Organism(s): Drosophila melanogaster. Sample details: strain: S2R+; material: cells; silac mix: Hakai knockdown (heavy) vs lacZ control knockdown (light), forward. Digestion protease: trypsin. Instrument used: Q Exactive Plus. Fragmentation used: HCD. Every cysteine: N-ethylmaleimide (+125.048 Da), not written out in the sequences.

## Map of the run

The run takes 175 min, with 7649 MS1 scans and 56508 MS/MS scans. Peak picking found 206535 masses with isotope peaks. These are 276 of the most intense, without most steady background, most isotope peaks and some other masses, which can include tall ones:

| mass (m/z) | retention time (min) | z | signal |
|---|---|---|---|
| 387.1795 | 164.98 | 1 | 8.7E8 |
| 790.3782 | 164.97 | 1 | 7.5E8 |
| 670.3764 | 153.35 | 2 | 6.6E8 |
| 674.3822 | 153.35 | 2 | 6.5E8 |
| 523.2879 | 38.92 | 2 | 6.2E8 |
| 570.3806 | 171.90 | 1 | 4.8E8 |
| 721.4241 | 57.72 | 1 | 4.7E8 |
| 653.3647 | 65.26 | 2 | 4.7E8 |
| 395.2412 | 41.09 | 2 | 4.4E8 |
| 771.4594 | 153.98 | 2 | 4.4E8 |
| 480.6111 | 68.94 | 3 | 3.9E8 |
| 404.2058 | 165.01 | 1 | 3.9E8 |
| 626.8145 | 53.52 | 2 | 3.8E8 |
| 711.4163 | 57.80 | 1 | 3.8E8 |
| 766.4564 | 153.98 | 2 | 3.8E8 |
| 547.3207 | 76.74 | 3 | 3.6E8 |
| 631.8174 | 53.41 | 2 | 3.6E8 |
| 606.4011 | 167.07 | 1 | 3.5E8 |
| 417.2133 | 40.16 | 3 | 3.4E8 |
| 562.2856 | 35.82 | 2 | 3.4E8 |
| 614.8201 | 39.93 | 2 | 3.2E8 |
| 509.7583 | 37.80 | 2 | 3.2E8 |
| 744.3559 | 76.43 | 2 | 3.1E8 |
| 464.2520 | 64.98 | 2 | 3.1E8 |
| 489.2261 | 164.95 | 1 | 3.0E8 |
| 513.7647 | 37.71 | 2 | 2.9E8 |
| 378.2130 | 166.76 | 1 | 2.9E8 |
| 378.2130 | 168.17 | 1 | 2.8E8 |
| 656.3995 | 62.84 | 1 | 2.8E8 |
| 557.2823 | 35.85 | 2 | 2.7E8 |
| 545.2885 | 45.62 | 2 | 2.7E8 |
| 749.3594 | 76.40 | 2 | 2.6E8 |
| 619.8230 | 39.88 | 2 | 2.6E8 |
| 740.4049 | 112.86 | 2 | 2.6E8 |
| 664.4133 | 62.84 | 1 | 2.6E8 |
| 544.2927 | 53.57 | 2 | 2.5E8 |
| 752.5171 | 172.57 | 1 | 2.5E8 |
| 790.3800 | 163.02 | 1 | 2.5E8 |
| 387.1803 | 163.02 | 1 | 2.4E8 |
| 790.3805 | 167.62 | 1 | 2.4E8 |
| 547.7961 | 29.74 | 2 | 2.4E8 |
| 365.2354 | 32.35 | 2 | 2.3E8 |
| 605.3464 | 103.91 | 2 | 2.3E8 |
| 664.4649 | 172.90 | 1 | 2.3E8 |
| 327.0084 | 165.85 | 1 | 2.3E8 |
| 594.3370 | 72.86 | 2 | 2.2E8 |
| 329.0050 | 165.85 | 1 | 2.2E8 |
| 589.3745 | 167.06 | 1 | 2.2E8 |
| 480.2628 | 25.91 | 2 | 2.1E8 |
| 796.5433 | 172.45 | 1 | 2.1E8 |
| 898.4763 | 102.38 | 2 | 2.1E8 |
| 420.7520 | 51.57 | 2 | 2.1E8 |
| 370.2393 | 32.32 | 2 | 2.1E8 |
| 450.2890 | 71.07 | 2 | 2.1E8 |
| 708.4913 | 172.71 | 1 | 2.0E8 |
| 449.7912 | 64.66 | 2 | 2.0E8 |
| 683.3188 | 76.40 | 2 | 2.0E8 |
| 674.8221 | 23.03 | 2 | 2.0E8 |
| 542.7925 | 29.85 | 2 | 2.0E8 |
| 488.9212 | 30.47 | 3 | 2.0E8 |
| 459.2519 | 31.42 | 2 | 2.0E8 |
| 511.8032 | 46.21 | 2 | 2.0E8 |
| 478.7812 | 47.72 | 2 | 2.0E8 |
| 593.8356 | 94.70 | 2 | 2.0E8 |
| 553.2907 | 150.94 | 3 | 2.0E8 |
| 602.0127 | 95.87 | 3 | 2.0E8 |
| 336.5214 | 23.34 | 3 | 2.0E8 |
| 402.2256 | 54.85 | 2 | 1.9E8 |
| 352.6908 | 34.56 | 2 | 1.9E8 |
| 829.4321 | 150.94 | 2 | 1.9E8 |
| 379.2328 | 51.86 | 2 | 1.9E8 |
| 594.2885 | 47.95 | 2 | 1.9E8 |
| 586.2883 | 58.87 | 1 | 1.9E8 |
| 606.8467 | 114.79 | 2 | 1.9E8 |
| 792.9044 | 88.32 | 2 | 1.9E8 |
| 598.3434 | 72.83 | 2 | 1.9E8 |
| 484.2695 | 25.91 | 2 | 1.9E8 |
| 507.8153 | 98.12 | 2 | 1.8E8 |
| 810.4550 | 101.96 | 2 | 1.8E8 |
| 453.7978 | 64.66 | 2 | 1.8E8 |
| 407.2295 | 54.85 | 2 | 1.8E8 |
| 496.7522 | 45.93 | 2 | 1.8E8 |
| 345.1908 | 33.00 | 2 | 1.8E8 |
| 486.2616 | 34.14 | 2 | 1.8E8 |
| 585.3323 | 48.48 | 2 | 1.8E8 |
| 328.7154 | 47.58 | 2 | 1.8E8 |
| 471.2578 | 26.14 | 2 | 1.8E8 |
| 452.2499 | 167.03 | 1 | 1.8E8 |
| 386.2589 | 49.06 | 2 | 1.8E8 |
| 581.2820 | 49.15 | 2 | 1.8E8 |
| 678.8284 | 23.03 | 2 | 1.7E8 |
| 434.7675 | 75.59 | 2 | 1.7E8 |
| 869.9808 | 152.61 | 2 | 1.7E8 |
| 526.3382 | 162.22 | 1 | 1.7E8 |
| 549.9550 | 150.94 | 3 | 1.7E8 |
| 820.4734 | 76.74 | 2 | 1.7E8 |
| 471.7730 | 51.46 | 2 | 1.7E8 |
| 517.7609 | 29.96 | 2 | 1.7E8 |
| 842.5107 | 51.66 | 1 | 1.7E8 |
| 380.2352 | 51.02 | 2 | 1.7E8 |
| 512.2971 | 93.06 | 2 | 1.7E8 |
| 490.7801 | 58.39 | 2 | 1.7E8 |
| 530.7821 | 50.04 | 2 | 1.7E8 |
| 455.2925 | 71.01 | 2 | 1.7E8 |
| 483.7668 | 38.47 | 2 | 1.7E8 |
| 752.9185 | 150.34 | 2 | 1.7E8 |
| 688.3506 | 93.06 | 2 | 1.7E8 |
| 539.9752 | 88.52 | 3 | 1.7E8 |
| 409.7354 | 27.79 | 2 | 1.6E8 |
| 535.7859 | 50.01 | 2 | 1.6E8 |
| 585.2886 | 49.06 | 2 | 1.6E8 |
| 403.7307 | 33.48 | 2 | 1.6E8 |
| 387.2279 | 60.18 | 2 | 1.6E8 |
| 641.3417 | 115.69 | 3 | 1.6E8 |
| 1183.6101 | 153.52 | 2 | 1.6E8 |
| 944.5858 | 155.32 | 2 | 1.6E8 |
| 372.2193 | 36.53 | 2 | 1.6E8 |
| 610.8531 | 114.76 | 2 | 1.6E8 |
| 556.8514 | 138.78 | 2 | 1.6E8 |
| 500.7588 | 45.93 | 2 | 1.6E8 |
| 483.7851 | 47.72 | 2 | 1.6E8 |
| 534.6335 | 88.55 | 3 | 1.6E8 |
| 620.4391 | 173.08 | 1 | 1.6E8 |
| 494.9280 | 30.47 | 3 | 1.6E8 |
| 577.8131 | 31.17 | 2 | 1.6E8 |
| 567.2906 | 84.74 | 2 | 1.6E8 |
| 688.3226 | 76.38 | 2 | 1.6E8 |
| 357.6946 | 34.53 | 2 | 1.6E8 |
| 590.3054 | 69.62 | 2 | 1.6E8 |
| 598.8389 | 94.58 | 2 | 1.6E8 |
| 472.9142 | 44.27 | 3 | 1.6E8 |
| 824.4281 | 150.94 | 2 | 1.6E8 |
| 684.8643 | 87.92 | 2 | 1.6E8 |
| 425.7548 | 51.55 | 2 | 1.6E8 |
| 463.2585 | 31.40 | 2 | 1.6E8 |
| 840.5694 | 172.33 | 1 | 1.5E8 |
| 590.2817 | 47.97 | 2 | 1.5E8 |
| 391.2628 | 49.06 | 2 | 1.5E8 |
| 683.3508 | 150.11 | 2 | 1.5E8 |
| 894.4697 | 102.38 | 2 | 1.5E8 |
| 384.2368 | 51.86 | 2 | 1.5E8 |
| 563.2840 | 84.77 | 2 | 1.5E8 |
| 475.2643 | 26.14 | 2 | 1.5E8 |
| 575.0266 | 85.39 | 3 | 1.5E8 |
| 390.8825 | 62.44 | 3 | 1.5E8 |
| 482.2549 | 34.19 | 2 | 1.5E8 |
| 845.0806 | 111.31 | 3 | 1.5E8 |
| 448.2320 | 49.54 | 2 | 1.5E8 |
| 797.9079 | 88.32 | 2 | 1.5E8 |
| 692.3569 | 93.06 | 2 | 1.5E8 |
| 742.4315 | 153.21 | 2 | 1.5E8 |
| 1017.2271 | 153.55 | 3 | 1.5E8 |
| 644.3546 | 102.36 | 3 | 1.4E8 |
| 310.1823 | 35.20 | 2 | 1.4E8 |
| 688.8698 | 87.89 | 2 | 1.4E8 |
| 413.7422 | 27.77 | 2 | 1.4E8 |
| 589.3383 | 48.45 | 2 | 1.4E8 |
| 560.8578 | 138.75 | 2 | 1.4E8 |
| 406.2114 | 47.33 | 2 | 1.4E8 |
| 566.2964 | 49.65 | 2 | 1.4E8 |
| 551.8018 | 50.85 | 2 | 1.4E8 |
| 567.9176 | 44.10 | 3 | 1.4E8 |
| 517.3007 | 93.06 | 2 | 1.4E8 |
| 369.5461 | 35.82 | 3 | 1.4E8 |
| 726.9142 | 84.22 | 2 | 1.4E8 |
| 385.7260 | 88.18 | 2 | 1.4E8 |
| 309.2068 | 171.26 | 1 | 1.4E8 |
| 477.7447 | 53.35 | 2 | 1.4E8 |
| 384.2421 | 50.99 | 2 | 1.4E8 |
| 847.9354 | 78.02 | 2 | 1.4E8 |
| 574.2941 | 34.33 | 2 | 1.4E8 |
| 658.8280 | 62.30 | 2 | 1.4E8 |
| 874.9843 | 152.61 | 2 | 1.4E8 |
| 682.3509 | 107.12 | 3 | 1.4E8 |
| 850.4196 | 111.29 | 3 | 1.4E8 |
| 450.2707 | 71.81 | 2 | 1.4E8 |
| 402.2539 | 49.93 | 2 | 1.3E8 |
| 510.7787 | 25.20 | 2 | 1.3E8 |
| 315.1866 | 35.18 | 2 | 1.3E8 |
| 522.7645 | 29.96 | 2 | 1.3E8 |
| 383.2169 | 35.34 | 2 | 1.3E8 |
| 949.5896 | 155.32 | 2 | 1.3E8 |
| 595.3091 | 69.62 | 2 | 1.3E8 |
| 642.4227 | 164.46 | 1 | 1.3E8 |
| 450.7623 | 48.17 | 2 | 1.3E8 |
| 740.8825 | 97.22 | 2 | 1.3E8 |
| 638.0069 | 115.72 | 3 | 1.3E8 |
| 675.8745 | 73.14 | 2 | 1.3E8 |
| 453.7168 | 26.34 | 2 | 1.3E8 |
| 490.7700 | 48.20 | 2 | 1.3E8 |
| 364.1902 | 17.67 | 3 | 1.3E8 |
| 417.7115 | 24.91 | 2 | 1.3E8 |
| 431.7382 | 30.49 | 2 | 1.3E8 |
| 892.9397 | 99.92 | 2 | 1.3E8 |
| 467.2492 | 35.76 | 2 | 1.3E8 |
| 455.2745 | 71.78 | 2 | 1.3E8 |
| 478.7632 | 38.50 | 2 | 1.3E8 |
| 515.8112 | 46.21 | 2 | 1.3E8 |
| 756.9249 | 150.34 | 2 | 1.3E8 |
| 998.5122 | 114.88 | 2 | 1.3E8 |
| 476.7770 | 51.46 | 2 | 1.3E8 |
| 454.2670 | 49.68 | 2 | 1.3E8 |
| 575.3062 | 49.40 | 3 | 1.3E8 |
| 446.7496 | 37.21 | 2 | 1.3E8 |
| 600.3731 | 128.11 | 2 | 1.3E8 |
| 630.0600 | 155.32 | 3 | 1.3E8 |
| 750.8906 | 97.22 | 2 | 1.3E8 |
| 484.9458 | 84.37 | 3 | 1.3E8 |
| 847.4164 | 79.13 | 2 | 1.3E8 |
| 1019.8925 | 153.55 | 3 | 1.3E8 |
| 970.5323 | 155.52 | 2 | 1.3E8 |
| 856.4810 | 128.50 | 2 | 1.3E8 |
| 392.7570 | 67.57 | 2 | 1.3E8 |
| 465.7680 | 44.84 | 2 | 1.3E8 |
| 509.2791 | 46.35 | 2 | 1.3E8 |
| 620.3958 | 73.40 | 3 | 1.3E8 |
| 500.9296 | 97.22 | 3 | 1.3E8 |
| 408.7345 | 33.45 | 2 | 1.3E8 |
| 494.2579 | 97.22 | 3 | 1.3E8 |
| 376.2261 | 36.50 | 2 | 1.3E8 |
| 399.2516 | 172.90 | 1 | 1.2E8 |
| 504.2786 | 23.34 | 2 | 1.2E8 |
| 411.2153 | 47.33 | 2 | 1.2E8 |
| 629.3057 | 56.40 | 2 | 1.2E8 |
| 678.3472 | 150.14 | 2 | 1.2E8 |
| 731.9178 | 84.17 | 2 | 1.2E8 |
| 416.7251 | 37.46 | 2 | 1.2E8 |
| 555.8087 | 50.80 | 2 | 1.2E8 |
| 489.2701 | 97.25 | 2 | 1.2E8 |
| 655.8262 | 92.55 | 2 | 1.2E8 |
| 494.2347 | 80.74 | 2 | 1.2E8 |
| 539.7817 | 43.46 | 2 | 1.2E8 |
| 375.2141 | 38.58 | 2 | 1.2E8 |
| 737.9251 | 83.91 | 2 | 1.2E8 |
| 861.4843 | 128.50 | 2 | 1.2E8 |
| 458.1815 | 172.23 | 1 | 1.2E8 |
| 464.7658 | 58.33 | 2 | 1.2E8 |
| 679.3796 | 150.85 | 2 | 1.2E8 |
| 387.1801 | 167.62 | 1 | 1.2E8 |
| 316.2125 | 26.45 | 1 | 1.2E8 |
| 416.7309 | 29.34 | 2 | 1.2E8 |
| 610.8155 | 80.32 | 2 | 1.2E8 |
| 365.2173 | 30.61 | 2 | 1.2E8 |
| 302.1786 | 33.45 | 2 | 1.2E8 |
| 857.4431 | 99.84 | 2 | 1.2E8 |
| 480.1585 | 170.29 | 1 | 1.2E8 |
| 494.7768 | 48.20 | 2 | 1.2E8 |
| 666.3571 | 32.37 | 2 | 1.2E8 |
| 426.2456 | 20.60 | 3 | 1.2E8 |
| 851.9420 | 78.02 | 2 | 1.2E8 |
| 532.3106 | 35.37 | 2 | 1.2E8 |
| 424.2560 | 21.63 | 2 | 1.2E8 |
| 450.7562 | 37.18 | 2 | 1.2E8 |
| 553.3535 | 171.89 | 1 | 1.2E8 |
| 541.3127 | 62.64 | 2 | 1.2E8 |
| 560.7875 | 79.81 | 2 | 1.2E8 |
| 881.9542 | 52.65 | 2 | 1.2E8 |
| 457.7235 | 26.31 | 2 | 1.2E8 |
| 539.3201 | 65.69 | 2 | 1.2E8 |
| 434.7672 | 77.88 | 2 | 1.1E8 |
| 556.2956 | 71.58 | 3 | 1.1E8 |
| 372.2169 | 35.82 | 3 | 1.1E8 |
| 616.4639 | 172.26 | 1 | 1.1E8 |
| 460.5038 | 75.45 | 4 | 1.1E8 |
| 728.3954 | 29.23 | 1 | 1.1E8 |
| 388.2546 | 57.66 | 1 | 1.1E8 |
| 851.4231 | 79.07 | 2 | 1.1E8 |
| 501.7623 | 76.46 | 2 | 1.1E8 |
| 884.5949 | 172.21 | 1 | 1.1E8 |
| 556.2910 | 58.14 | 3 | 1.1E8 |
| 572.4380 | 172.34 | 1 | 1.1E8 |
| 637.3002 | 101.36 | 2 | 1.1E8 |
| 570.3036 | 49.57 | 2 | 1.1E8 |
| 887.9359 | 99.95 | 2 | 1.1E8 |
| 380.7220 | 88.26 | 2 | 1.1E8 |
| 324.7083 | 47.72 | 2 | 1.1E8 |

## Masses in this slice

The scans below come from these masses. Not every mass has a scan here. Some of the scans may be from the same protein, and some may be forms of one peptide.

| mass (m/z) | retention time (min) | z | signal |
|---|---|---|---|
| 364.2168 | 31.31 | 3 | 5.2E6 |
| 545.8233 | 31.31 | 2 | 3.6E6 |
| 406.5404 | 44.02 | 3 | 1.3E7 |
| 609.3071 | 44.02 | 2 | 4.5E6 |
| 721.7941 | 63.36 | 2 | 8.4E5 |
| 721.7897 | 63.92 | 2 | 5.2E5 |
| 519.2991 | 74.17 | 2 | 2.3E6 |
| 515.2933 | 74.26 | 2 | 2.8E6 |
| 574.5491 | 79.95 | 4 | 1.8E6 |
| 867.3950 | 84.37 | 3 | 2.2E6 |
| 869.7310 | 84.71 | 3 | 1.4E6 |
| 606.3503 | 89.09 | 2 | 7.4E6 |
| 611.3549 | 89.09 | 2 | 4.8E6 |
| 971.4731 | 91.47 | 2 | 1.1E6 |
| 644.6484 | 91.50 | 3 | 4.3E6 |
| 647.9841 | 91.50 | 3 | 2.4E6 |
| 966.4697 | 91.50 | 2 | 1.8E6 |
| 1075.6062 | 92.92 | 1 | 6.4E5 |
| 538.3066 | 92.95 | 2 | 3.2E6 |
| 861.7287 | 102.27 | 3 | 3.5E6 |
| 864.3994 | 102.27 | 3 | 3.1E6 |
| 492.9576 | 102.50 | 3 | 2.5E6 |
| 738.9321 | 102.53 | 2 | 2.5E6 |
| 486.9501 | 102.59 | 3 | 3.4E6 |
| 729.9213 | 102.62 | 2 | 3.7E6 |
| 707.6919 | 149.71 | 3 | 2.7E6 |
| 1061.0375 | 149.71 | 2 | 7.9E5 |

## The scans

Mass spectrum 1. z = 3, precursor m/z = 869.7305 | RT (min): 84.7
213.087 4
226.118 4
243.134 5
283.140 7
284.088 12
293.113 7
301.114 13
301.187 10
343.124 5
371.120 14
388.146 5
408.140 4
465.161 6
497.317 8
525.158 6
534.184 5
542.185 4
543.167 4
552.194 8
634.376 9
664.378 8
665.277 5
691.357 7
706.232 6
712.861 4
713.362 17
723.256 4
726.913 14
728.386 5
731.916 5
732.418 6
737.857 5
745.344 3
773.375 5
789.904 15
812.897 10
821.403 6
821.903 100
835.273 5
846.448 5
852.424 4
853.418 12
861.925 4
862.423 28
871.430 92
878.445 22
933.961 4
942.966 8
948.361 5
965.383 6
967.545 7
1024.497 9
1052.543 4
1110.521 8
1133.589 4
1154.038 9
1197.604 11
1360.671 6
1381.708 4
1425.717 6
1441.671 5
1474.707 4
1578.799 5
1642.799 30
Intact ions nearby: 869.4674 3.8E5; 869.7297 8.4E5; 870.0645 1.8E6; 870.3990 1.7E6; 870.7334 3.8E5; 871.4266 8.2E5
Call: GNESGDYEIPANYSSEM[Oxidation]IHTQLK[Label:13C(6)15N(2)] (confident)
Source protein: Tyrosyl-DNA phosphodiesterase 1 (Tdp1, Q9VQM4)
Fragment assignments:
243.134: internal-EI
283.140: internal-PAN
284.088: b3-NH3
293.113: internal-YE
301.114: b3
371.120: b4-NH3
388.146: b4
408.140: internal-DYE
465.161: internal-GDYE
497.317: y4
542.185: b6-H2O
543.167: b6-NH3
634.376: y5
706.232: b7-NH3
723.256: b7
737.857: y12++
773.375: y13++
789.904: y14-CH4SO++
812.897: y14-H2O++
821.903: y14++
835.273: b8-NH3
846.448: y15-CH4SO++
878.445: y15++
933.961: y16-H2O++
942.966: y16++
948.361: b9-NH3
965.383: b9
1024.497: y17++
1110.521: y19++
1154.038: y20++
1197.604: y10
1360.671: y11
1474.707: y12
1578.799: y14-CH4SO
1642.799: y14

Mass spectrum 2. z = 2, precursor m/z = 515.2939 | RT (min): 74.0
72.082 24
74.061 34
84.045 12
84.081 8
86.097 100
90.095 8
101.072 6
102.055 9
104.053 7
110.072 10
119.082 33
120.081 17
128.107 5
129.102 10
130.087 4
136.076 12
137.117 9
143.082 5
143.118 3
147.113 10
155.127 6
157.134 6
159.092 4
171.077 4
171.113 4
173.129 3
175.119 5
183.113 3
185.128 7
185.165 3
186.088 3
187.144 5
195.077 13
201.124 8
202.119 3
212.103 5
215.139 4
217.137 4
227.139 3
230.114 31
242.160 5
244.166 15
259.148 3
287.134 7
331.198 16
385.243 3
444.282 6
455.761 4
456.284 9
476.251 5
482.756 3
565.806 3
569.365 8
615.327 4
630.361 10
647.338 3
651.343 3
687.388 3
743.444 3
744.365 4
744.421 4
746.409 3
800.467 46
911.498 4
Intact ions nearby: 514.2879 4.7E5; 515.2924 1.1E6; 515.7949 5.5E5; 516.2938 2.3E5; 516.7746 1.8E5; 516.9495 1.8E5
Call: TQGLWISPK (confident)
Source protein: Tyrosyl-DNA phosphodiesterase 1 (Tdp1, Q9VQM4)
Fragment assignments:
74.061: a1
84.045: immonium Q-NH3
84.081: immonium K-NH3
86.097: immonium L/I
101.072: immonium Q
129.102: y1-H2O
130.087: y1-NH3
143.118: internal-GL-CO
147.113: y1
159.092: immonium W
171.113: internal-GL
173.129: internal-IS-CO
183.113: internal-IS-H2O
186.088: internal-QG
201.124: internal-IS
202.119: a2
212.103: b2-H2O
227.139: y2-NH3
230.114: b2
244.166: y2
287.134: b3
331.198: y3
444.282: y4
455.761: y8-H2O++
630.361: y5
743.444: y6
800.467: y7
911.498: y8-NH3

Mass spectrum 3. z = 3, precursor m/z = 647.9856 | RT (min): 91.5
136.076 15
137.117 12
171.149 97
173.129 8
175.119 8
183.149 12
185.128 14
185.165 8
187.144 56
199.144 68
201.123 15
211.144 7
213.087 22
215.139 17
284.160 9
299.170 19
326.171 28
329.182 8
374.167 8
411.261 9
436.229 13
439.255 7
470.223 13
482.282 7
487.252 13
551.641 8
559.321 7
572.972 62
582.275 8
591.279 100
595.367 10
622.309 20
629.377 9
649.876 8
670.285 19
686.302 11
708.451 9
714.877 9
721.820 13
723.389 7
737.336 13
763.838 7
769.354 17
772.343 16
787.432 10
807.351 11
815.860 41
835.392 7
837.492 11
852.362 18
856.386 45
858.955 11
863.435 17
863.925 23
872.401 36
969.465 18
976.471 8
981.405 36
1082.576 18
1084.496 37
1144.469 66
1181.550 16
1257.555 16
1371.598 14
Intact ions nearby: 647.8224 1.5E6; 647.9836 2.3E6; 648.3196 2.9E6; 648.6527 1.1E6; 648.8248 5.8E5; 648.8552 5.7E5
Call: VVISTANLYEDDWHNR[Label:13C(6)15N(4)] (confident)
Source protein: Tyrosyl-DNA phosphodiesterase 1 (Tdp1, Q9VQM4)
Fragment assignments:
136.076: immonium Y
171.149: a2
173.129: internal-IS-CO
185.128: y1
199.144: b2
201.123: internal-IS
299.170: y2
374.167: internal-STAN
436.229: y3
622.309: y4
686.302: y10++
721.820: y11++
737.336: y5
763.838: y12-NH3++
772.343: y12++
807.351: y13-NH3++
815.860: y13++
852.362: y6
872.401: y14++
981.405: y7
1144.469: y8
1257.555: y9
1371.598: y10

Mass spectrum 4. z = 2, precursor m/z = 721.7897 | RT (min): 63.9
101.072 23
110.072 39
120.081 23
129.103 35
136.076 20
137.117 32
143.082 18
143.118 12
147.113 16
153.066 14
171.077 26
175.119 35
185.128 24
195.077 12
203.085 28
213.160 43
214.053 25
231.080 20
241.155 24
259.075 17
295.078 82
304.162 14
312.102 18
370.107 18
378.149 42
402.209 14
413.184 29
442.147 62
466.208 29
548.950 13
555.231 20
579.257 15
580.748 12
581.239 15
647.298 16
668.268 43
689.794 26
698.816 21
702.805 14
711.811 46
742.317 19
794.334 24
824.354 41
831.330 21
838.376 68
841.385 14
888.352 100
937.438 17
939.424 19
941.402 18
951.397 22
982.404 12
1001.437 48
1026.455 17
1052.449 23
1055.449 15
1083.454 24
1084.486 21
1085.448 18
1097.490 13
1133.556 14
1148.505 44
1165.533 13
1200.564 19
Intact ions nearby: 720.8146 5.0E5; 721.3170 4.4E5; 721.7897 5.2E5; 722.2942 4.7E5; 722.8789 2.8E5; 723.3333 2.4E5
Call: MM[Dioxidation]FLGYSDGSM[Oxidation]R (possible) / M[Dioxidation]MFLGYSDGSM[Oxidation]R (unlikely)
Localization is not certain.
Source protein: Tyrosyl-DNA phosphodiesterase 1 (Tdp1, Q9VQM4)
Fragment assignments (first sequence):
120.081: immonium F
136.076: immonium Y
175.119: y1
295.078: b2
402.209: y4-CH4SO
442.147: b3
466.208: y4
555.231: b4
581.239: y5
668.268: y6
689.794: precursor-CH4SO++
824.354: y8-CH4SO
831.330: y7
888.352: y8
937.438: y9-CH4SO
1001.437: y9
1148.505: y10

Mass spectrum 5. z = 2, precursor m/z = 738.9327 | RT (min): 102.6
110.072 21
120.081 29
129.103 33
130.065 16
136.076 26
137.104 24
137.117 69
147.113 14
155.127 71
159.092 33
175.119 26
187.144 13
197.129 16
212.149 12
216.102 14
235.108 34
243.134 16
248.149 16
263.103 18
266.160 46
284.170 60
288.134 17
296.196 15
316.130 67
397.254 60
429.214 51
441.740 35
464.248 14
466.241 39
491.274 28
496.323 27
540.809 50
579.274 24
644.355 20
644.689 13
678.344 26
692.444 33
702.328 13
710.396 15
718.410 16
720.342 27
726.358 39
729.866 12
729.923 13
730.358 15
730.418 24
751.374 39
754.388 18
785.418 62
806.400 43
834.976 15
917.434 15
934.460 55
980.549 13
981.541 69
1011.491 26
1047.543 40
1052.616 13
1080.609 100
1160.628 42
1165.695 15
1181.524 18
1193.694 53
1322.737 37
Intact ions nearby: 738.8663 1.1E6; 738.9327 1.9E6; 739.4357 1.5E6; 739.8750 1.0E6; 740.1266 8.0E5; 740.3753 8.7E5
Call: NIR[Label:13C(6)15N(4)]DYIPVVIEK[Label:13C(6)15N(2)] (confident)
Source protein: Tyrosyl-DNA phosphodiesterase 1 (Tdp1, Q9VQM4)
Fragment assignments:
136.076: immonium Y
137.117: y1-H2O
155.127: y1
197.129: internal-PV
243.134: internal-IE
266.160: y2-H2O
284.170: y2
296.196: internal-PVV
397.254: y3
441.740: b7++
491.274: b8++
496.323: y4
540.809: b9++
692.444: y6
729.923: precursor-H2O++
730.418: precursor-NH3++
785.418: b6
981.541: b8
1052.616: a9
1080.609: b9
1165.695: a10
1193.694: b10
1322.737: b11

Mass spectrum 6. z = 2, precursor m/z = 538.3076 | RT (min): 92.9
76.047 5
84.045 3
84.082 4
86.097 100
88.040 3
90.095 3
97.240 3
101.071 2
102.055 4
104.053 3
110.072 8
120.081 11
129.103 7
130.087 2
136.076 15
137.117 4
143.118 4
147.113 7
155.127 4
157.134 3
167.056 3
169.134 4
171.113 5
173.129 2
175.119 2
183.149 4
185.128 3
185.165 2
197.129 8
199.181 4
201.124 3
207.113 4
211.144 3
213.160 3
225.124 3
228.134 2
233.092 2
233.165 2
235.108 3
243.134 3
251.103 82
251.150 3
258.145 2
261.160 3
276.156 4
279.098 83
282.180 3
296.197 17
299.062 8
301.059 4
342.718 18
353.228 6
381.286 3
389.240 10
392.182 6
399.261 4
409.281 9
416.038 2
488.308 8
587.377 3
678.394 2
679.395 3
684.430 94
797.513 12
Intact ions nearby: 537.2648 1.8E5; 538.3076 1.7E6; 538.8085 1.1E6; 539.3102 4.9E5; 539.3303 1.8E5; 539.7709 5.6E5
Call: DYIPVVIEK (confident)
Source protein: Tyrosyl-DNA phosphodiesterase 1 (Tdp1, Q9VQM4)
Fragment assignments:
84.045: immonium E-H2O
84.082: immonium K-NH3
86.097: immonium L/I
88.040: a1
102.055: immonium E
129.103: y1-H2O
130.087: y1-NH3
136.076: immonium Y
147.113: y1
169.134: internal-PV-CO
183.149: internal-IP-CO
185.165: internal-VI-CO
197.129: internal-PV
211.144: internal-IP
213.160: internal-VI
225.124: internal-IE-H2O
243.134: internal-IE
251.103: a2
258.145: y2-H2O
276.156: y2
279.098: b2
296.197: internal-PVV
342.718: y6++
389.240: y3
392.182: b3
399.261: y7++
409.281: internal-IPVV
488.308: y4
587.377: y5
684.430: y6
797.513: y7

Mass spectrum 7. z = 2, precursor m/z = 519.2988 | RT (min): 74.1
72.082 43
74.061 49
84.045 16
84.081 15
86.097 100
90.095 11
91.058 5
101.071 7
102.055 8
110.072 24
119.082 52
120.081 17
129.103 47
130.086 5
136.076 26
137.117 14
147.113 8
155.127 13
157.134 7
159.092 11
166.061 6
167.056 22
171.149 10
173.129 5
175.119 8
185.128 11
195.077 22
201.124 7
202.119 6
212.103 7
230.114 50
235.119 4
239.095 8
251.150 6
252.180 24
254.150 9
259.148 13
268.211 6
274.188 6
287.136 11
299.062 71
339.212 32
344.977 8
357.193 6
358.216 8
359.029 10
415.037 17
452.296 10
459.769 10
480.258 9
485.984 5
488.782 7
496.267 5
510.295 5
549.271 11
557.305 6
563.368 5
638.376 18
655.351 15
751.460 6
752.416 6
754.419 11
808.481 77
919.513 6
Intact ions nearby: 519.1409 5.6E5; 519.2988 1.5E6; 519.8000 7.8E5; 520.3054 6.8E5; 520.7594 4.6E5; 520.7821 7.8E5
Compared with scan 2, the neutral mass is about 8.01 Da heavier. The peaks in common include that scan's b2 and b3. Moved by the same mass: scan 2's y1 to 155.127, y2 to 252.180, y3 to 339.212, y4 to 452.296, y5 to 638.376.
Call: TQGLWISPK[Label:13C(6)15N(2)] (confident)
Source protein: Tyrosyl-DNA phosphodiesterase 1 (Tdp1, Q9VQM4)
Fragment assignments:
74.061: a1
84.045: immonium Q-NH3
86.097: immonium L/I
101.071: immonium Q
137.117: y1-H2O
155.127: y1
159.092: immonium W
173.129: internal-IS-CO
201.124: internal-IS
202.119: a2
212.103: b2-H2O
230.114: b2
252.180: y2
287.136: b3
339.212: y3
357.193: internal-GLW
452.296: y4
459.769: y8-H2O++
510.295: precursor-H2O++
638.376: y5
751.460: y6
808.481: y7
919.513: y8-NH3

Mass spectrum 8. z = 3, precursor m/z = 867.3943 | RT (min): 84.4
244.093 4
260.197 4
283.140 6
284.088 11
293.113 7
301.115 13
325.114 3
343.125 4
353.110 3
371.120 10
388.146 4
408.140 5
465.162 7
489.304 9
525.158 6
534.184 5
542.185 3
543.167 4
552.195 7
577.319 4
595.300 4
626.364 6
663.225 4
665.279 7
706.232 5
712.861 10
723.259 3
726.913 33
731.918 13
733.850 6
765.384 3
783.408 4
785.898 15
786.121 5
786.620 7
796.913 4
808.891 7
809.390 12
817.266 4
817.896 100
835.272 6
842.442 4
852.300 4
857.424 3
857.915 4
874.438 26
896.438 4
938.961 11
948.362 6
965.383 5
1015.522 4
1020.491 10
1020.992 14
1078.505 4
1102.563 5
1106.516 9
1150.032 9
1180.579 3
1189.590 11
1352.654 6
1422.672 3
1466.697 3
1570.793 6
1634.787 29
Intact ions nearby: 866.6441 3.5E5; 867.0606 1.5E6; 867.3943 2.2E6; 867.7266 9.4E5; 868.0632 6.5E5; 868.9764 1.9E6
Call: GNESGDYEIPANYSSEM[Oxidation]IHTQLK as its M+1 isotope (confident)
Source protein: Tyrosyl-DNA phosphodiesterase 1 (Tdp1, Q9VQM4)
Fragment assignments:
244.093: internal-NE
260.197: y2
283.140: internal-PAN
284.088: b3-NH3
293.113: internal-YE
301.115: b3
371.120: b4-NH3
388.146: b4
408.140: internal-DYE
465.162: internal-GDYE
489.304: y4
542.185: b6-H2O
543.167: b6-NH3
595.300: y10++
626.364: y5
706.232: b7-NH3
723.259: b7
733.850: y12++
785.898: y14-CH4SO++
808.891: y14-H2O++
809.390: y14-NH3++
817.896: y14++
835.272: b8-NH3
842.442: y15-CH4SO++
852.300: b8
874.438: y15++
938.961: y16++
948.362: b9-NH3
965.383: b9
1015.522: y8
1020.491: y17++
1020.992: y17++ isotope
1102.563: y9
1106.516: y19++
1150.032: y20++
1189.590: y10
1352.654: y11
1466.697: y12
1570.793: y14-CH4SO
1634.787: y14

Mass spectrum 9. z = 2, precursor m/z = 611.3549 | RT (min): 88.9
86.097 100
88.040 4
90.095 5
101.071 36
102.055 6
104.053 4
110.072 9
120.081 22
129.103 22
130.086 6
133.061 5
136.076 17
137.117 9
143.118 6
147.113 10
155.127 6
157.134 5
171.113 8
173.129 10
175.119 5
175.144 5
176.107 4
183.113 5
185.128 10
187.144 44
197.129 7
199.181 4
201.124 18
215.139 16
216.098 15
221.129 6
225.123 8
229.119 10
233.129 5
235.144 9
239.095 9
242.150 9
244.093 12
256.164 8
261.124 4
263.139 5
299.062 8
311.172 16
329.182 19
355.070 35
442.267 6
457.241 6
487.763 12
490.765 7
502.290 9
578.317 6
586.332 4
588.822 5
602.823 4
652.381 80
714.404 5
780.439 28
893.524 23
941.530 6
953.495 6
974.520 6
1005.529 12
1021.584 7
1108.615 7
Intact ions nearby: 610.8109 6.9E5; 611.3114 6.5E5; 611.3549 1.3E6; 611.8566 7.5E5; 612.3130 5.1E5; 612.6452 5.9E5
Call: ISQLQPWIAR[Label:13C(6)15N(4)] (confident)
Source protein: Tyrosyl-DNA phosphodiesterase 1 (Tdp1, Q9VQM4)
Fragment assignments:
86.097: immonium L/I
101.071: immonium Q
173.129: a2
183.113: b2-H2O
185.128: y1
201.124: b2
216.098: internal-SQ
242.150: internal-QL
256.164: y2
311.172: b3-H2O
329.182: b3
442.267: b4
457.241: internal-SQLQ
652.381: y5
780.439: y6
893.524: y7
1021.584: y8
1108.615: y9

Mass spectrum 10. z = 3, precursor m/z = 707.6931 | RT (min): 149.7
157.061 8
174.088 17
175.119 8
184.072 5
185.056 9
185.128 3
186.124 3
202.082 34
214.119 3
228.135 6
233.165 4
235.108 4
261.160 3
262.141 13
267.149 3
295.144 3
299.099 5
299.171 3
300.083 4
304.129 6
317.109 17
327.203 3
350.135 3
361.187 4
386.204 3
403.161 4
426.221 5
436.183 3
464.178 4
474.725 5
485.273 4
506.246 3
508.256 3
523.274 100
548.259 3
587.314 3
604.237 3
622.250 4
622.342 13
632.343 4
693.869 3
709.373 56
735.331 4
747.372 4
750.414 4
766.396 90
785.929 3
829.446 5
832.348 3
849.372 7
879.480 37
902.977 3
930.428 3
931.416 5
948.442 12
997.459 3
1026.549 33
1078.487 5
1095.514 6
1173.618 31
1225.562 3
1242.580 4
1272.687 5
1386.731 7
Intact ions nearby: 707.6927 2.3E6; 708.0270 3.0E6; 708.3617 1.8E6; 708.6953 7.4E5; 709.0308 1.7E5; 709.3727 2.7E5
Call: NSDFSAINVFFLGSVPGGHR (confident)
Source protein: Tyrosyl-DNA phosphodiesterase 1 (Tdp1, Q9VQM4)
Fragment assignments:
174.088: a2
175.119: y1
184.072: b2-H2O
185.056: b2-NH3
185.128: internal-AI
186.124: internal-NV-CO
202.082: b2
214.119: internal-NV
228.135: internal-IN
233.165: internal-FL-CO
235.108: internal-FS
261.160: internal-FL
262.141: y5++
267.149: internal-FF-CO
295.144: internal-FF
299.099: b3-H2O
299.171: internal-AIN
300.083: b3-NH3
317.109: b3
327.203: internal-INV
350.135: internal-SDF
361.187: internal-NVF
386.204: internal-SAIN
426.221: y4
436.183: a4
464.178: b4
506.246: y5-NH3
508.256: internal-NVFF
523.274: y5
587.314: y11++
604.237: b6-H2O
622.250: b6
622.342: y6
693.869: y13++
709.373: y7
735.331: b7
750.414: y14++
766.396: y8
785.929: y15++
829.446: y16++
832.348: b8-NH3
849.372: b8
879.480: y9
902.977: y17++
930.428: b9-H2O
931.416: b9-NH3
948.442: b9
1026.549: y10
1078.487: b10-NH3
1095.514: b10
1173.618: y11
1225.562: b11-NH3
1242.580: b11
1272.687: y12
1386.731: y13

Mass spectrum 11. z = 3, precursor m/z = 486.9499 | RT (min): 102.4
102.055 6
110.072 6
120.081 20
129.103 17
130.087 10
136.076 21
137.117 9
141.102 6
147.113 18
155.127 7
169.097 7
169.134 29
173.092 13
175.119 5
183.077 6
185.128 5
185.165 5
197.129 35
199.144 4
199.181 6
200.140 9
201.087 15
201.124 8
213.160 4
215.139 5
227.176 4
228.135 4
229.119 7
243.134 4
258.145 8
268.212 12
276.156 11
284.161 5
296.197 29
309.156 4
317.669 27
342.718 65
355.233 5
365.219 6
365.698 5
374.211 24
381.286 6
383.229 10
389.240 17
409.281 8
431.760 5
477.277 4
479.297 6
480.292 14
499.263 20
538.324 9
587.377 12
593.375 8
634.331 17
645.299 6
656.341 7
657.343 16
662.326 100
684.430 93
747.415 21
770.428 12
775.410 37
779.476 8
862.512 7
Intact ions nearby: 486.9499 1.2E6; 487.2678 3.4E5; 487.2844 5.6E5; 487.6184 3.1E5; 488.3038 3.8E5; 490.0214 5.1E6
Relative to scan 6, the neutral mass is about 383.23 Da heavier. Recurring here: that scan's y1, y2, y3, y5, y6 and y6++. Shifted by that mass: that scan's b2 to 662.326 (b5 here), b3 to 775.410 (b6 here).
Call: NIRDYIPVVIEK (confident)
Source protein: Tyrosyl-DNA phosphodiesterase 1 (Tdp1, Q9VQM4)
Fragment assignments:
102.055: immonium E
129.103: y1-H2O
130.087: y1-NH3
136.076: immonium Y
147.113: y1
169.134: internal-PV-CO
185.165: internal-VI-CO
197.129: internal-PV
199.144: internal-VV
200.140: a2
213.160: internal-VI
215.139: internal-IE-CO
228.135: b2
243.134: internal-IE
258.145: y2-H2O
276.156: y2
296.197: internal-PVV
342.718: y6++
389.240: y3
409.281: internal-IPVV
499.263: b4
538.324: internal-PVVIE
587.377: y5
634.331: a5
645.299: b5-NH3
662.326: b5
684.430: y6
747.415: a6
775.410: b6

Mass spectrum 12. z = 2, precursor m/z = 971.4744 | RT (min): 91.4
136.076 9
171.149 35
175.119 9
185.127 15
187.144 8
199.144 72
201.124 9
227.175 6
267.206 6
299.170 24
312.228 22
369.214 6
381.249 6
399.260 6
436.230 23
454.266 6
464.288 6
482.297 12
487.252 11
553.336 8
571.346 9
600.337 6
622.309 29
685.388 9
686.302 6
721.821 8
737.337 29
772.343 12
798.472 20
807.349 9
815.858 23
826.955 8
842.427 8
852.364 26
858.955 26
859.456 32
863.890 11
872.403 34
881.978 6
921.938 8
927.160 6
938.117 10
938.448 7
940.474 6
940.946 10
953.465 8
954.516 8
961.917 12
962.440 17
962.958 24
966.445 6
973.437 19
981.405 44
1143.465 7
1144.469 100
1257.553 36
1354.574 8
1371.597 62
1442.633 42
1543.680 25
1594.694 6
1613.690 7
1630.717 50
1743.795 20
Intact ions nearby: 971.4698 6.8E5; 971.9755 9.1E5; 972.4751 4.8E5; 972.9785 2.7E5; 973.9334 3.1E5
The same neutral mass as scan 3, in a different charge state and at about the same time. Recurring here: scan 3's y8, y9, y10, y10++, y11++, y12++, y13++ and y14++.
Call: VVISTANLYEDDWHNR[Label:13C(6)15N(4)] (confident)
Source protein: Tyrosyl-DNA phosphodiesterase 1 (Tdp1, Q9VQM4)
Fragment assignments:
136.076: immonium Y
171.149: a2
185.127: y1
199.144: b2
201.124: internal-IS
299.170: y2
312.228: b3
381.249: b4-H2O
399.260: b4
436.230: y3
482.297: b5-H2O
553.336: b6-H2O
571.346: b6
622.309: y4
685.388: b7
686.302: y10++
721.821: y11++
737.337: y5
772.343: y12++
798.472: b8
807.349: y13-NH3++
815.858: y13++
852.364: y6
863.890: y14-NH3++
872.403: y14++
921.938: y15++
962.958: precursor-NH3++
981.405: y7
1144.469: y8
1257.553: y9
1354.574: y10-NH3
1371.597: y10
1442.633: y11
1543.680: y12
1613.690: y13-NH3
1630.717: y13
1743.795: y14

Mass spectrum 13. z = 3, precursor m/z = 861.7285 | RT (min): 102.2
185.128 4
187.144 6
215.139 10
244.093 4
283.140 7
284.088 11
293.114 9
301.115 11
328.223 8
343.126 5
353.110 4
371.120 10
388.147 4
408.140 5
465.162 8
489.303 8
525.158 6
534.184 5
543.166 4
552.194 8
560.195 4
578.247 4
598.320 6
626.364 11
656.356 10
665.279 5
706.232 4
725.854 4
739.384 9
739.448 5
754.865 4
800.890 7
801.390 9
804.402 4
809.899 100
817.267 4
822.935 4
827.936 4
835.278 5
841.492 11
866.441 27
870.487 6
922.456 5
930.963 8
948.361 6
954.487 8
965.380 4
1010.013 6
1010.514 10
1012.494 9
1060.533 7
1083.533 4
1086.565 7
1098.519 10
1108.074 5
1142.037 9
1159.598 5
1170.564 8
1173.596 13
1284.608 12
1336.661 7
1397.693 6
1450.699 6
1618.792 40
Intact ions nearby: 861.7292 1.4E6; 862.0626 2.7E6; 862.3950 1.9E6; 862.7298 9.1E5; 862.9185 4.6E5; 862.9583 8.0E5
Relative to scan 1, this peptide measures about 24.01 Da lighter. The peaks in common include scan 1's b3, b4 and b9. Shifted by that mass, divided by the ion's charge: that scan's y10 to 1173.596, y11 to 1336.661, y12 to 1450.699, y12++ to 725.854, y14 to 1618.792.
Call: GNESGDYEIPANYSSEMIHTQLK (confident)
Source protein: Tyrosyl-DNA phosphodiesterase 1 (Tdp1, Q9VQM4)
Fragment assignments:
244.093: internal-NE
283.140: internal-PAN
284.088: b3-NH3
293.114: internal-YE
301.115: b3
371.120: b4-NH3
388.147: b4
408.140: internal-DYE
465.162: internal-GDYE
489.303: y4
543.166: b6-NH3
560.195: b6
626.364: y5
706.232: b7-NH3
725.854: y12++
739.448: y6
800.890: y14-H2O++
801.390: y14-NH3++
809.899: y14++
835.278: b8-NH3
866.441: y15++
870.487: y7
922.456: y16-NH3++
930.963: y16++
948.361: b9-NH3
965.380: b9
1012.494: y17++
1086.565: y9
1098.519: y19++
1142.037: y20++
1173.596: y10
1336.661: y11
1450.699: y12
1618.792: y14

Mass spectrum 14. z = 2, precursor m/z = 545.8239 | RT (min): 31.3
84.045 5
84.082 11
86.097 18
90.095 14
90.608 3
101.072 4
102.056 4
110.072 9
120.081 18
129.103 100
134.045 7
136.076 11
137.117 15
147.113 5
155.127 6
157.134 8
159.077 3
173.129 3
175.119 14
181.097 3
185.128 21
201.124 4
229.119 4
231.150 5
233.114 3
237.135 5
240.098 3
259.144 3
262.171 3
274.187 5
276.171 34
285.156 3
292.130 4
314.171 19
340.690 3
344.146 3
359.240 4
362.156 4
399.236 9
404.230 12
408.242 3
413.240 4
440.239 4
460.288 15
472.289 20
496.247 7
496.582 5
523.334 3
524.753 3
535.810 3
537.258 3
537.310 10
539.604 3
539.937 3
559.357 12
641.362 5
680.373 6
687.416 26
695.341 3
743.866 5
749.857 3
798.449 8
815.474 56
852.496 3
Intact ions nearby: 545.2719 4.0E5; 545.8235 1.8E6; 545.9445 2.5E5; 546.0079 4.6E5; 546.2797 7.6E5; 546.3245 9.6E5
Call: FKQQVTAIR (confident)
Source protein: Tyrosyl-DNA phosphodiesterase 1 (Tdp1, Q9VQM4)
Fragment assignments:
84.045: immonium Q-NH3
84.082: immonium K-NH3
86.097: immonium L/I
101.072: immonium Q
120.081: immonium F
157.134: internal-AI-CO
173.129: internal-VT-CO
175.119: y1
185.128: internal-AI
201.124: internal-VT
259.144: b2-NH3
276.171: b2
359.240: y3
399.236: y7-H2O++
404.230: b3
408.242: y7++
460.288: y4
472.289: y8++
537.310: precursor-NH3++
559.357: y5
687.416: y6
798.449: y7-NH3
815.474: y7

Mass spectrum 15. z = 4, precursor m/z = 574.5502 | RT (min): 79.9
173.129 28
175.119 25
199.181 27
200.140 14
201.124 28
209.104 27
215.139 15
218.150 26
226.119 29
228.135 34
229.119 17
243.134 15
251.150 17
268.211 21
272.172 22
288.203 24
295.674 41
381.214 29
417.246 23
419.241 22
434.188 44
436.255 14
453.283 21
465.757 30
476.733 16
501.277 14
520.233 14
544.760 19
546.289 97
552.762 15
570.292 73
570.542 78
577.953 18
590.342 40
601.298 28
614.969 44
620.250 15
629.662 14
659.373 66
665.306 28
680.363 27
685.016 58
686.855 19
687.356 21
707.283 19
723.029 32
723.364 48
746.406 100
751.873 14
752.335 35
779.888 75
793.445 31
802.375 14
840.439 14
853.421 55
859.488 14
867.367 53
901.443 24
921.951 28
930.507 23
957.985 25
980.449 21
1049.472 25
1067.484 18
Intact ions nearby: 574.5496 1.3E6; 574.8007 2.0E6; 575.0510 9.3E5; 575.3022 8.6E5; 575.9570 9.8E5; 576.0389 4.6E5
Call: KNPIHFGEFSHAHLDAIYAK (confident)
Source protein: Tyrosyl-DNA phosphodiesterase 1 (Tdp1, Q9VQM4)
Fragment assignments:
200.140: y2-H2O
201.124: y2-NH3
209.104: internal-HA
218.150: y2
226.119: b2-NH3
229.119: internal-LD
251.150: internal-IH
295.674: b5++
381.214: y3
436.255: b4-NH3
453.283: b4
465.757: y8++
501.277: y9++
570.292: precursor-NH3++++
570.542: precursor-NH3++++ isotope
590.342: b5
601.298: b16+++
614.969: y16+++
680.363: y6
685.016: y18+++
686.855: y12++
687.356: y12++ isotope
723.029: y19+++
723.364: y19+++ isotope
751.873: b13++
779.888: y14++
793.445: y7
853.421: y15++
901.443: b16++
921.951: y16++
930.507: y8
957.985: b17++

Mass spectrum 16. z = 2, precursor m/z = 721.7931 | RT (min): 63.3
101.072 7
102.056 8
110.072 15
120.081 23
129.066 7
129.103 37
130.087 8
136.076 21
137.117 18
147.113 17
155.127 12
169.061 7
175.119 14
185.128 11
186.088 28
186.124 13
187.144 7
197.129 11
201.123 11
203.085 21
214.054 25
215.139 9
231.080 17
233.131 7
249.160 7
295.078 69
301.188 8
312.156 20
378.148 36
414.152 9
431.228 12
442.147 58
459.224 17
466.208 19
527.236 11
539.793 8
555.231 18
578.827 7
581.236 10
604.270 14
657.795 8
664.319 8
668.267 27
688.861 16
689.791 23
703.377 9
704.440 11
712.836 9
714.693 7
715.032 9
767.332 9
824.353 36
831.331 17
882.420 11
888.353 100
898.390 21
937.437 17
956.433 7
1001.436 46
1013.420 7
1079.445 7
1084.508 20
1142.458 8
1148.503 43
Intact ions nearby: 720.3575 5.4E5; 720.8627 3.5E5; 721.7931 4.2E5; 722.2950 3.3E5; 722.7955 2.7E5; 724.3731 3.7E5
Call: MM[Dioxidation]FLGYSDGSM[Oxidation]R (possible) / M[Dioxidation]MFLGYSDGSM[Oxidation]R (unlikely)
Localization is not certain.
Source protein: Tyrosyl-DNA phosphodiesterase 1 (Tdp1, Q9VQM4)
Fragment assignments (first sequence):
120.081: immonium F
136.076: immonium Y
175.119: y1
295.078: b2
414.152: a3
442.147: b3
466.208: y4
527.236: a4
555.231: b4
581.236: y5
604.270: y6-CH4SO
668.267: y6
689.791: precursor-CH4SO++
767.332: y7-CH4SO
824.353: y8-CH4SO
831.331: y7
888.353: y8
937.437: y9-CH4SO
1001.436: y9
1084.508: y10-CH4SO
1148.503: y10

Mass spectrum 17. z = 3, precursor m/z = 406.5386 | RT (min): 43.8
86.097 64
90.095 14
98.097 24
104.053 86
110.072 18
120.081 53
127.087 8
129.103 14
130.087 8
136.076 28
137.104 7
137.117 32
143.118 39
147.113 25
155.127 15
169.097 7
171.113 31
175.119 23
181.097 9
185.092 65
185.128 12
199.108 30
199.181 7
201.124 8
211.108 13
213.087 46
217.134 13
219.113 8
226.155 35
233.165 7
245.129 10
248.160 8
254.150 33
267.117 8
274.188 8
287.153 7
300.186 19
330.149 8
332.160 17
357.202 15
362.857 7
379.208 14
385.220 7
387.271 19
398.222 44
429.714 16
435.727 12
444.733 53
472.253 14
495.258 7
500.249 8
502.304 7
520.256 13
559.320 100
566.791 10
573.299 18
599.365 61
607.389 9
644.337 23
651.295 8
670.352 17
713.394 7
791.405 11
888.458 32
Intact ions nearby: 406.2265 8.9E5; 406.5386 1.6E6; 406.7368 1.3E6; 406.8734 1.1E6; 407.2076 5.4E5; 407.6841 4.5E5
Call: MPTPFATSHTK (confident)
Source protein: Tyrosyl-DNA phosphodiesterase 1 (Tdp1, Q9VQM4)
Fragment assignments:
104.053: immonium M
110.072: immonium H
120.081: immonium F
129.103: y1-H2O
130.087: y1-NH3
147.113: y1
248.160: y2
287.153: y5++
330.149: b3
362.857: y10+++
385.220: y3
435.727: y8-H2O++
444.733: y8++
472.253: y4
495.258: y9++
573.299: y5
644.337: y6
791.405: y7
888.458: y8

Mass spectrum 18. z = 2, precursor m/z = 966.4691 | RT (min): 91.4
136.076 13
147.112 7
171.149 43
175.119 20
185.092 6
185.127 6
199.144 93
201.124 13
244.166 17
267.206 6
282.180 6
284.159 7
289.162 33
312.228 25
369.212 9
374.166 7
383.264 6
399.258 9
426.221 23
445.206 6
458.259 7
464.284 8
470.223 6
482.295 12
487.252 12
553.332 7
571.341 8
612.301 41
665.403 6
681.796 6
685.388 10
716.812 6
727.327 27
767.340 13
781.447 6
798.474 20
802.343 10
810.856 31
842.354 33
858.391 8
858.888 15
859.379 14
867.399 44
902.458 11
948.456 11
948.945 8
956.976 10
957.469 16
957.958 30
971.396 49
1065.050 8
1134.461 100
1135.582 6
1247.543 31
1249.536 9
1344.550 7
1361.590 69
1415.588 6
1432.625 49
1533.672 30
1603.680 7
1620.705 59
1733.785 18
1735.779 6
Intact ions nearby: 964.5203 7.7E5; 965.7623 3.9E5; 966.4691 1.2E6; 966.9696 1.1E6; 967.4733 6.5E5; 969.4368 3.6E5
Relative to scan 12, this peptide measures about 10.01 Da lighter. Recurring here: that scan's b2, b3, b4, b6, b7 and b8. Moved by the same mass: scan 12's y1 to 175.119, y2 to 289.162, y3 to 426.221, y4 to 612.301, y5 to 727.327.
Call: VVISTANLYEDDWHNR (confident)
Source protein: Tyrosyl-DNA phosphodiesterase 1 (Tdp1, Q9VQM4)
Fragment assignments:
136.076: immonium Y
171.149: a2
175.119: y1
199.144: b2
201.124: internal-IS
289.162: y2
312.228: b3
374.166: internal-STAN
399.258: b4
426.221: y3
482.295: b5-H2O
553.332: b6-H2O
571.341: b6
612.301: y4
685.388: b7
716.812: y11++
727.327: y5
767.340: y12++
781.447: b8-NH3
798.474: b8
802.343: y13-NH3++
810.856: y13++
842.354: y6
858.391: y14-H2O++
858.888: y14-NH3++
867.399: y14++
957.469: precursor-H2O++
957.958: precursor-NH3++
971.396: y7
1134.461: y8
1247.543: y9
1344.550: y10-NH3
1361.590: y10
1415.588: y11-NH3
1432.625: y11
1533.672: y12
1603.680: y13-NH3
1620.705: y13
1733.785: y14

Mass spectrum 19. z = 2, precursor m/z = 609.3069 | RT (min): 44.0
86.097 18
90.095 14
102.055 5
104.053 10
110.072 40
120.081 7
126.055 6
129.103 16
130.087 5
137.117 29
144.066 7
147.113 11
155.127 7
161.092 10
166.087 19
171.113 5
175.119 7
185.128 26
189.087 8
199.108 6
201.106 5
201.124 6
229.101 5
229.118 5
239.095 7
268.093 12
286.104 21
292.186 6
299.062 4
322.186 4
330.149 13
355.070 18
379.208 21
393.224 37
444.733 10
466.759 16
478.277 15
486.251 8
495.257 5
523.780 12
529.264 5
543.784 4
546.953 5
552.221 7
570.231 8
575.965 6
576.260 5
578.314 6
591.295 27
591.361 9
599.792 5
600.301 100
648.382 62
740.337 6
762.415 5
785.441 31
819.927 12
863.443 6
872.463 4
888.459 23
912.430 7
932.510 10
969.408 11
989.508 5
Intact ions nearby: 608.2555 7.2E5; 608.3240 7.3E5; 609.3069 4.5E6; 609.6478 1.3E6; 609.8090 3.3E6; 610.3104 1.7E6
Same neutral mass as scan 17, at another charge and at about the same time. Shared peaks include scan 17's b3, y1, y8, y8++ and y9++.
Call: MPTPFATSHTK (probable)
Source protein: Tyrosyl-DNA phosphodiesterase 1 (Tdp1, Q9VQM4)
Fragment assignments:
104.053: immonium M
110.072: immonium H
120.081: immonium F
129.103: y1-H2O
130.087: y1-NH3
147.113: y1
201.106: a2
229.101: b2
330.149: b3
444.733: y8++
486.251: y9-H2O++
495.257: y9++
543.784: y10++
600.301: precursor-H2O++
888.459: y8
989.508: y9

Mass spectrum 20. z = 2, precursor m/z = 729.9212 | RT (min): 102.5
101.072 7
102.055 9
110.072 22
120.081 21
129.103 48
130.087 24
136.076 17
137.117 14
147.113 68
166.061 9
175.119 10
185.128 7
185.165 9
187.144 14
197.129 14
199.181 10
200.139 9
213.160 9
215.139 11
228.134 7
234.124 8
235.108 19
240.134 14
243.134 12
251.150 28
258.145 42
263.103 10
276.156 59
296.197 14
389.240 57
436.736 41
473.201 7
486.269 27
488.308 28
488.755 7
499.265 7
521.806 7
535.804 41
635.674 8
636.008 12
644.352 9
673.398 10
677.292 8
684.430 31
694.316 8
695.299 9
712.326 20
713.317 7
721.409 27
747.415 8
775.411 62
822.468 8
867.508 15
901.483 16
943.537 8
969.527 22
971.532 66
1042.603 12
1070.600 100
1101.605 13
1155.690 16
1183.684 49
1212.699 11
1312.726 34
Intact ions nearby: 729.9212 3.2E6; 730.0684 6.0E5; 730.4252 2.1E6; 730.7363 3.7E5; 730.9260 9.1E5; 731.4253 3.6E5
The same neutral mass as scan 11, at another charge and at about the same time. The peaks in common include that scan's b2, b4, b6, y1, y2, y3 and y6.
Call: NIRDYIPVVIEK (confident)
Source protein: Tyrosyl-DNA phosphodiesterase 1 (Tdp1, Q9VQM4)
Fragment assignments:
102.055: immonium E
129.103: y1-H2O
130.087: y1-NH3
136.076: immonium Y
147.113: y1
185.165: internal-VI-CO
197.129: internal-PV
200.139: a2
213.160: internal-VI
215.139: internal-IE-CO
228.134: b2
243.134: internal-IE
258.145: y2-H2O
276.156: y2
296.197: internal-PVV
389.240: y3
436.736: b7++
486.269: b8++
488.308: y4
499.265: b4
535.804: b9++
684.430: y6
721.409: precursor-NH3++
747.415: a6
775.411: b6
943.537: a8
971.532: b8
1042.603: a9
1070.600: b9
1155.690: a10
1183.684: b10
1312.726: b11

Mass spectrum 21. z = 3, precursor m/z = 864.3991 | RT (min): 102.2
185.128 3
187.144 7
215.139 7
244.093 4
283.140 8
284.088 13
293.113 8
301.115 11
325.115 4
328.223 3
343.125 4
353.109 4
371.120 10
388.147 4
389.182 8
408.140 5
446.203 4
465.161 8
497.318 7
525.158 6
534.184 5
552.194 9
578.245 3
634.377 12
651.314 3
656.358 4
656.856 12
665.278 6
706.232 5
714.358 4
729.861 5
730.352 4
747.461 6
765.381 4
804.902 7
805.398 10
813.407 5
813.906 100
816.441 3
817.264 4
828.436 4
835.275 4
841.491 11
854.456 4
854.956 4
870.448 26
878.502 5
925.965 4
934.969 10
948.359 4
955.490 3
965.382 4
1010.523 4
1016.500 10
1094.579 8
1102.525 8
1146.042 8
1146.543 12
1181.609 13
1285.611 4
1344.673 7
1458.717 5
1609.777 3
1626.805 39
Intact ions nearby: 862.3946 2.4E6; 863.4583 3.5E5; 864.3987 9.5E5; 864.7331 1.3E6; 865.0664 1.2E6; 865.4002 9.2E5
Against scan 13, the neutral mass is about 8.01 Da heavier. The peaks in common include scan 13's b3, b4 and b9. Moved by the same mass: scan 13's y4 to 497.318, y5 to 634.377, y6 to 747.461, y7 to 878.502, y9 to 1094.579.
Call: GNESGDYEIPANYSSEMIHTQLK[Label:13C(6)15N(2)] (confident)
Source protein: Tyrosyl-DNA phosphodiesterase 1 (Tdp1, Q9VQM4)
Fragment assignments:
244.093: internal-NE
283.140: internal-PAN
284.088: b3-NH3
293.113: internal-YE
301.115: b3
371.120: b4-NH3
388.147: b4
408.140: internal-DYE
446.203: internal-PANY
465.161: internal-GDYE
497.318: y4
634.377: y5
706.232: b7-NH3
729.861: y12++
747.461: y6
765.381: y13++
804.902: y14-H2O++
805.398: y14-NH3++
813.906: y14++
835.275: b8-NH3
870.448: y15++
878.502: y7
925.965: y16-H2O++
934.969: y16++
948.359: b9-NH3
965.382: b9
1016.500: y17++
1094.579: y9
1102.525: y19++
1146.042: y20++
1146.543: y20++ isotope
1181.609: y10
1344.673: y11
1458.717: y12
1609.777: y14-NH3
1626.805: y14

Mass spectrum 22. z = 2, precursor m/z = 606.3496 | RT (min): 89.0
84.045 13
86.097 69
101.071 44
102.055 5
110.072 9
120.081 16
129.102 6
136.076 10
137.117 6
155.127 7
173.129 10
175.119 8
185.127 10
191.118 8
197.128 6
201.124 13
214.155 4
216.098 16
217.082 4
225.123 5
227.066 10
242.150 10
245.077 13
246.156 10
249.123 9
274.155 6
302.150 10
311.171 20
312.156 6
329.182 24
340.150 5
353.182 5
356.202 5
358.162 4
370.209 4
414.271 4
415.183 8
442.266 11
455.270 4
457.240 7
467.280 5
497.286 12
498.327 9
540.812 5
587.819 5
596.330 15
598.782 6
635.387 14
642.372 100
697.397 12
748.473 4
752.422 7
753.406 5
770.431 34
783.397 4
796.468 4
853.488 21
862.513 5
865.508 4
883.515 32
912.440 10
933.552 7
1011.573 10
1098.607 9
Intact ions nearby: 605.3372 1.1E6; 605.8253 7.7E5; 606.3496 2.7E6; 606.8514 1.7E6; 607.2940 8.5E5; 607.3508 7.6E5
Against scan 9, the neutral mass is about 10.01 Da lighter. The peaks in common include that scan's b2, b3 and b4. Shifted by that mass: scan 9's y1 to 175.119, y2 to 246.156, y5 to 642.372, y6 to 770.431, y7 to 883.515.
Call: ISQLQPWIAR (confident)
Source protein: Tyrosyl-DNA phosphodiesterase 1 (Tdp1, Q9VQM4)
Fragment assignments:
84.045: immonium Q-NH3
86.097: immonium L/I
101.071: immonium Q
173.129: a2
175.119: y1
185.127: internal-IA
201.124: b2
214.155: internal-QL-CO
216.098: internal-SQ
242.150: internal-QL
246.156: y2
311.171: b3-H2O
312.156: b3-NH3
329.182: b3
370.209: internal-QLQ
414.271: a4
442.266: b4
457.240: internal-SQLQ
642.372: y5
753.406: y6-NH3
770.431: y6
883.515: y7
1011.573: y8
1098.607: y9

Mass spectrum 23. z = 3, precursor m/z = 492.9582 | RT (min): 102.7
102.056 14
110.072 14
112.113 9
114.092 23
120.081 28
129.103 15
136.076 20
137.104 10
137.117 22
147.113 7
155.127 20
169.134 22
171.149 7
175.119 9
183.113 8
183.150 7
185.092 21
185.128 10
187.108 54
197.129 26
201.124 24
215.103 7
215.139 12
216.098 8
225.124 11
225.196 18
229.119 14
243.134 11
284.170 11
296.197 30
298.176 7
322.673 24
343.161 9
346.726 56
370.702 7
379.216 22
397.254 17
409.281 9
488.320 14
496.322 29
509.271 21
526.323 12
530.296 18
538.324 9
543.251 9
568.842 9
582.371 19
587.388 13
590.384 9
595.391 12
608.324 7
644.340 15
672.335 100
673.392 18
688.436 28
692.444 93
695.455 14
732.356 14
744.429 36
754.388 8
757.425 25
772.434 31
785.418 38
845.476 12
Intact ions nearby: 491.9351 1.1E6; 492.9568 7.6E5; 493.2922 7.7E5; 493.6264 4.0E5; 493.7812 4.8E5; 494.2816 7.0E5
Same neutral mass as scan 5, in a different charge state and at about the same time. The peaks in common include that scan's b6, y1, y2, y3, y4 and y6.
Call: NIR[Label:13C(6)15N(4)]DYIPVVIEK[Label:13C(6)15N(2)] (confident)
Source protein: Tyrosyl-DNA phosphodiesterase 1 (Tdp1, Q9VQM4)
Fragment assignments:
102.056: immonium E
136.076: immonium Y
137.117: y1-H2O
155.127: y1
284.170: y2
296.197: internal-PVV
346.726: y6++
397.254: y3
409.281: internal-IPVV
496.322: y4
509.271: b4
538.324: internal-PVVIE
595.391: y5
644.340: a5
672.335: b5
673.392: y11-NH3++
692.444: y6
757.425: a6
785.418: b6

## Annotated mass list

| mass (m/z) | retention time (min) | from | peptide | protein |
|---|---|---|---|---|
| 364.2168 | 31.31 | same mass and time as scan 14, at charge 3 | FKQQVTAIR | Tdp1 |
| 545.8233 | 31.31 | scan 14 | FKQQVTAIR | Tdp1 |
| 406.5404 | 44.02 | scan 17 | MPTPFATSHTK | Tdp1 |
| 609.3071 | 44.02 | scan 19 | MPTPFATSHTK | Tdp1 |
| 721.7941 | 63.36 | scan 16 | MM[Dioxidation]FLGYSDGSM[Oxidation]R (site uncertain) | Tdp1 |
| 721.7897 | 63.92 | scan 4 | MM[Dioxidation]FLGYSDGSM[Oxidation]R (site uncertain) | Tdp1 |
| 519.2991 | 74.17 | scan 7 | TQGLWISPK[Label:13C(6)15N(2)] | Tdp1 |
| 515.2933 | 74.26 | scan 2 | TQGLWISPK | Tdp1 |
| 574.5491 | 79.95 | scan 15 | KNPIHFGEFSHAHLDAIYAK | Tdp1 |
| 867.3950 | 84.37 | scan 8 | GNESGDYEIPANYSSEM[Oxidation]IHTQLK as its M+1 isotope | Tdp1 |
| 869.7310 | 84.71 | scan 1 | GNESGDYEIPANYSSEM[Oxidation]IHTQLK[Label:13C(6)15N(2)] | Tdp1 |
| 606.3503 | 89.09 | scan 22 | ISQLQPWIAR | Tdp1 |
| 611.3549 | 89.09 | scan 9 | ISQLQPWIAR[Label:13C(6)15N(4)] | Tdp1 |
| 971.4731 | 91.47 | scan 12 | VVISTANLYEDDWHNR[Label:13C(6)15N(4)] | Tdp1 |
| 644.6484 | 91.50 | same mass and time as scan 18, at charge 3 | VVISTANLYEDDWHNR | Tdp1 |
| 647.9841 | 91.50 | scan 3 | VVISTANLYEDDWHNR[Label:13C(6)15N(4)] | Tdp1 |
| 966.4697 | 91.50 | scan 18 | VVISTANLYEDDWHNR | Tdp1 |
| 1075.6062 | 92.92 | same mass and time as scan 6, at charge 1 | DYIPVVIEK | Tdp1 |
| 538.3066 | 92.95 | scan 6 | DYIPVVIEK | Tdp1 |
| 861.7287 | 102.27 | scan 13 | GNESGDYEIPANYSSEMIHTQLK | Tdp1 |
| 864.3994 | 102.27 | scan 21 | GNESGDYEIPANYSSEMIHTQLK[Label:13C(6)15N(2)] | Tdp1 |
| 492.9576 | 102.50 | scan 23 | NIR[Label:13C(6)15N(4)]DYIPVVIEK[Label:13C(6)15N(2)] | Tdp1 |
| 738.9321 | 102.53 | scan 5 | NIR[Label:13C(6)15N(4)]DYIPVVIEK[Label:13C(6)15N(2)] | Tdp1 |
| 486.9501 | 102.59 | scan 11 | NIRDYIPVVIEK | Tdp1 |
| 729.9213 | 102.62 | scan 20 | NIRDYIPVVIEK | Tdp1 |
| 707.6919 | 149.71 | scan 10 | NSDFSAINVFFLGSVPGGHR | Tdp1 |
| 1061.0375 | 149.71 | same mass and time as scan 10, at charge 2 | NSDFSAINVFFLGSVPGGHR | Tdp1 |

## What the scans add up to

- Scans 1, 2, 3, 4, 5, 6, 7, 8, 9, 10, 11, 12, 13, 14, 15, 16, 17, 18, 19, 20, 21, 22 and 23: 11 peptides of Tyrosyl-DNA phosphodiesterase 1 (Tdp1, Q9VQM4). These scans cover residues 13-55, 126-137, 229-237, 240-287, 319-328 and 331-350 of its 580 residues.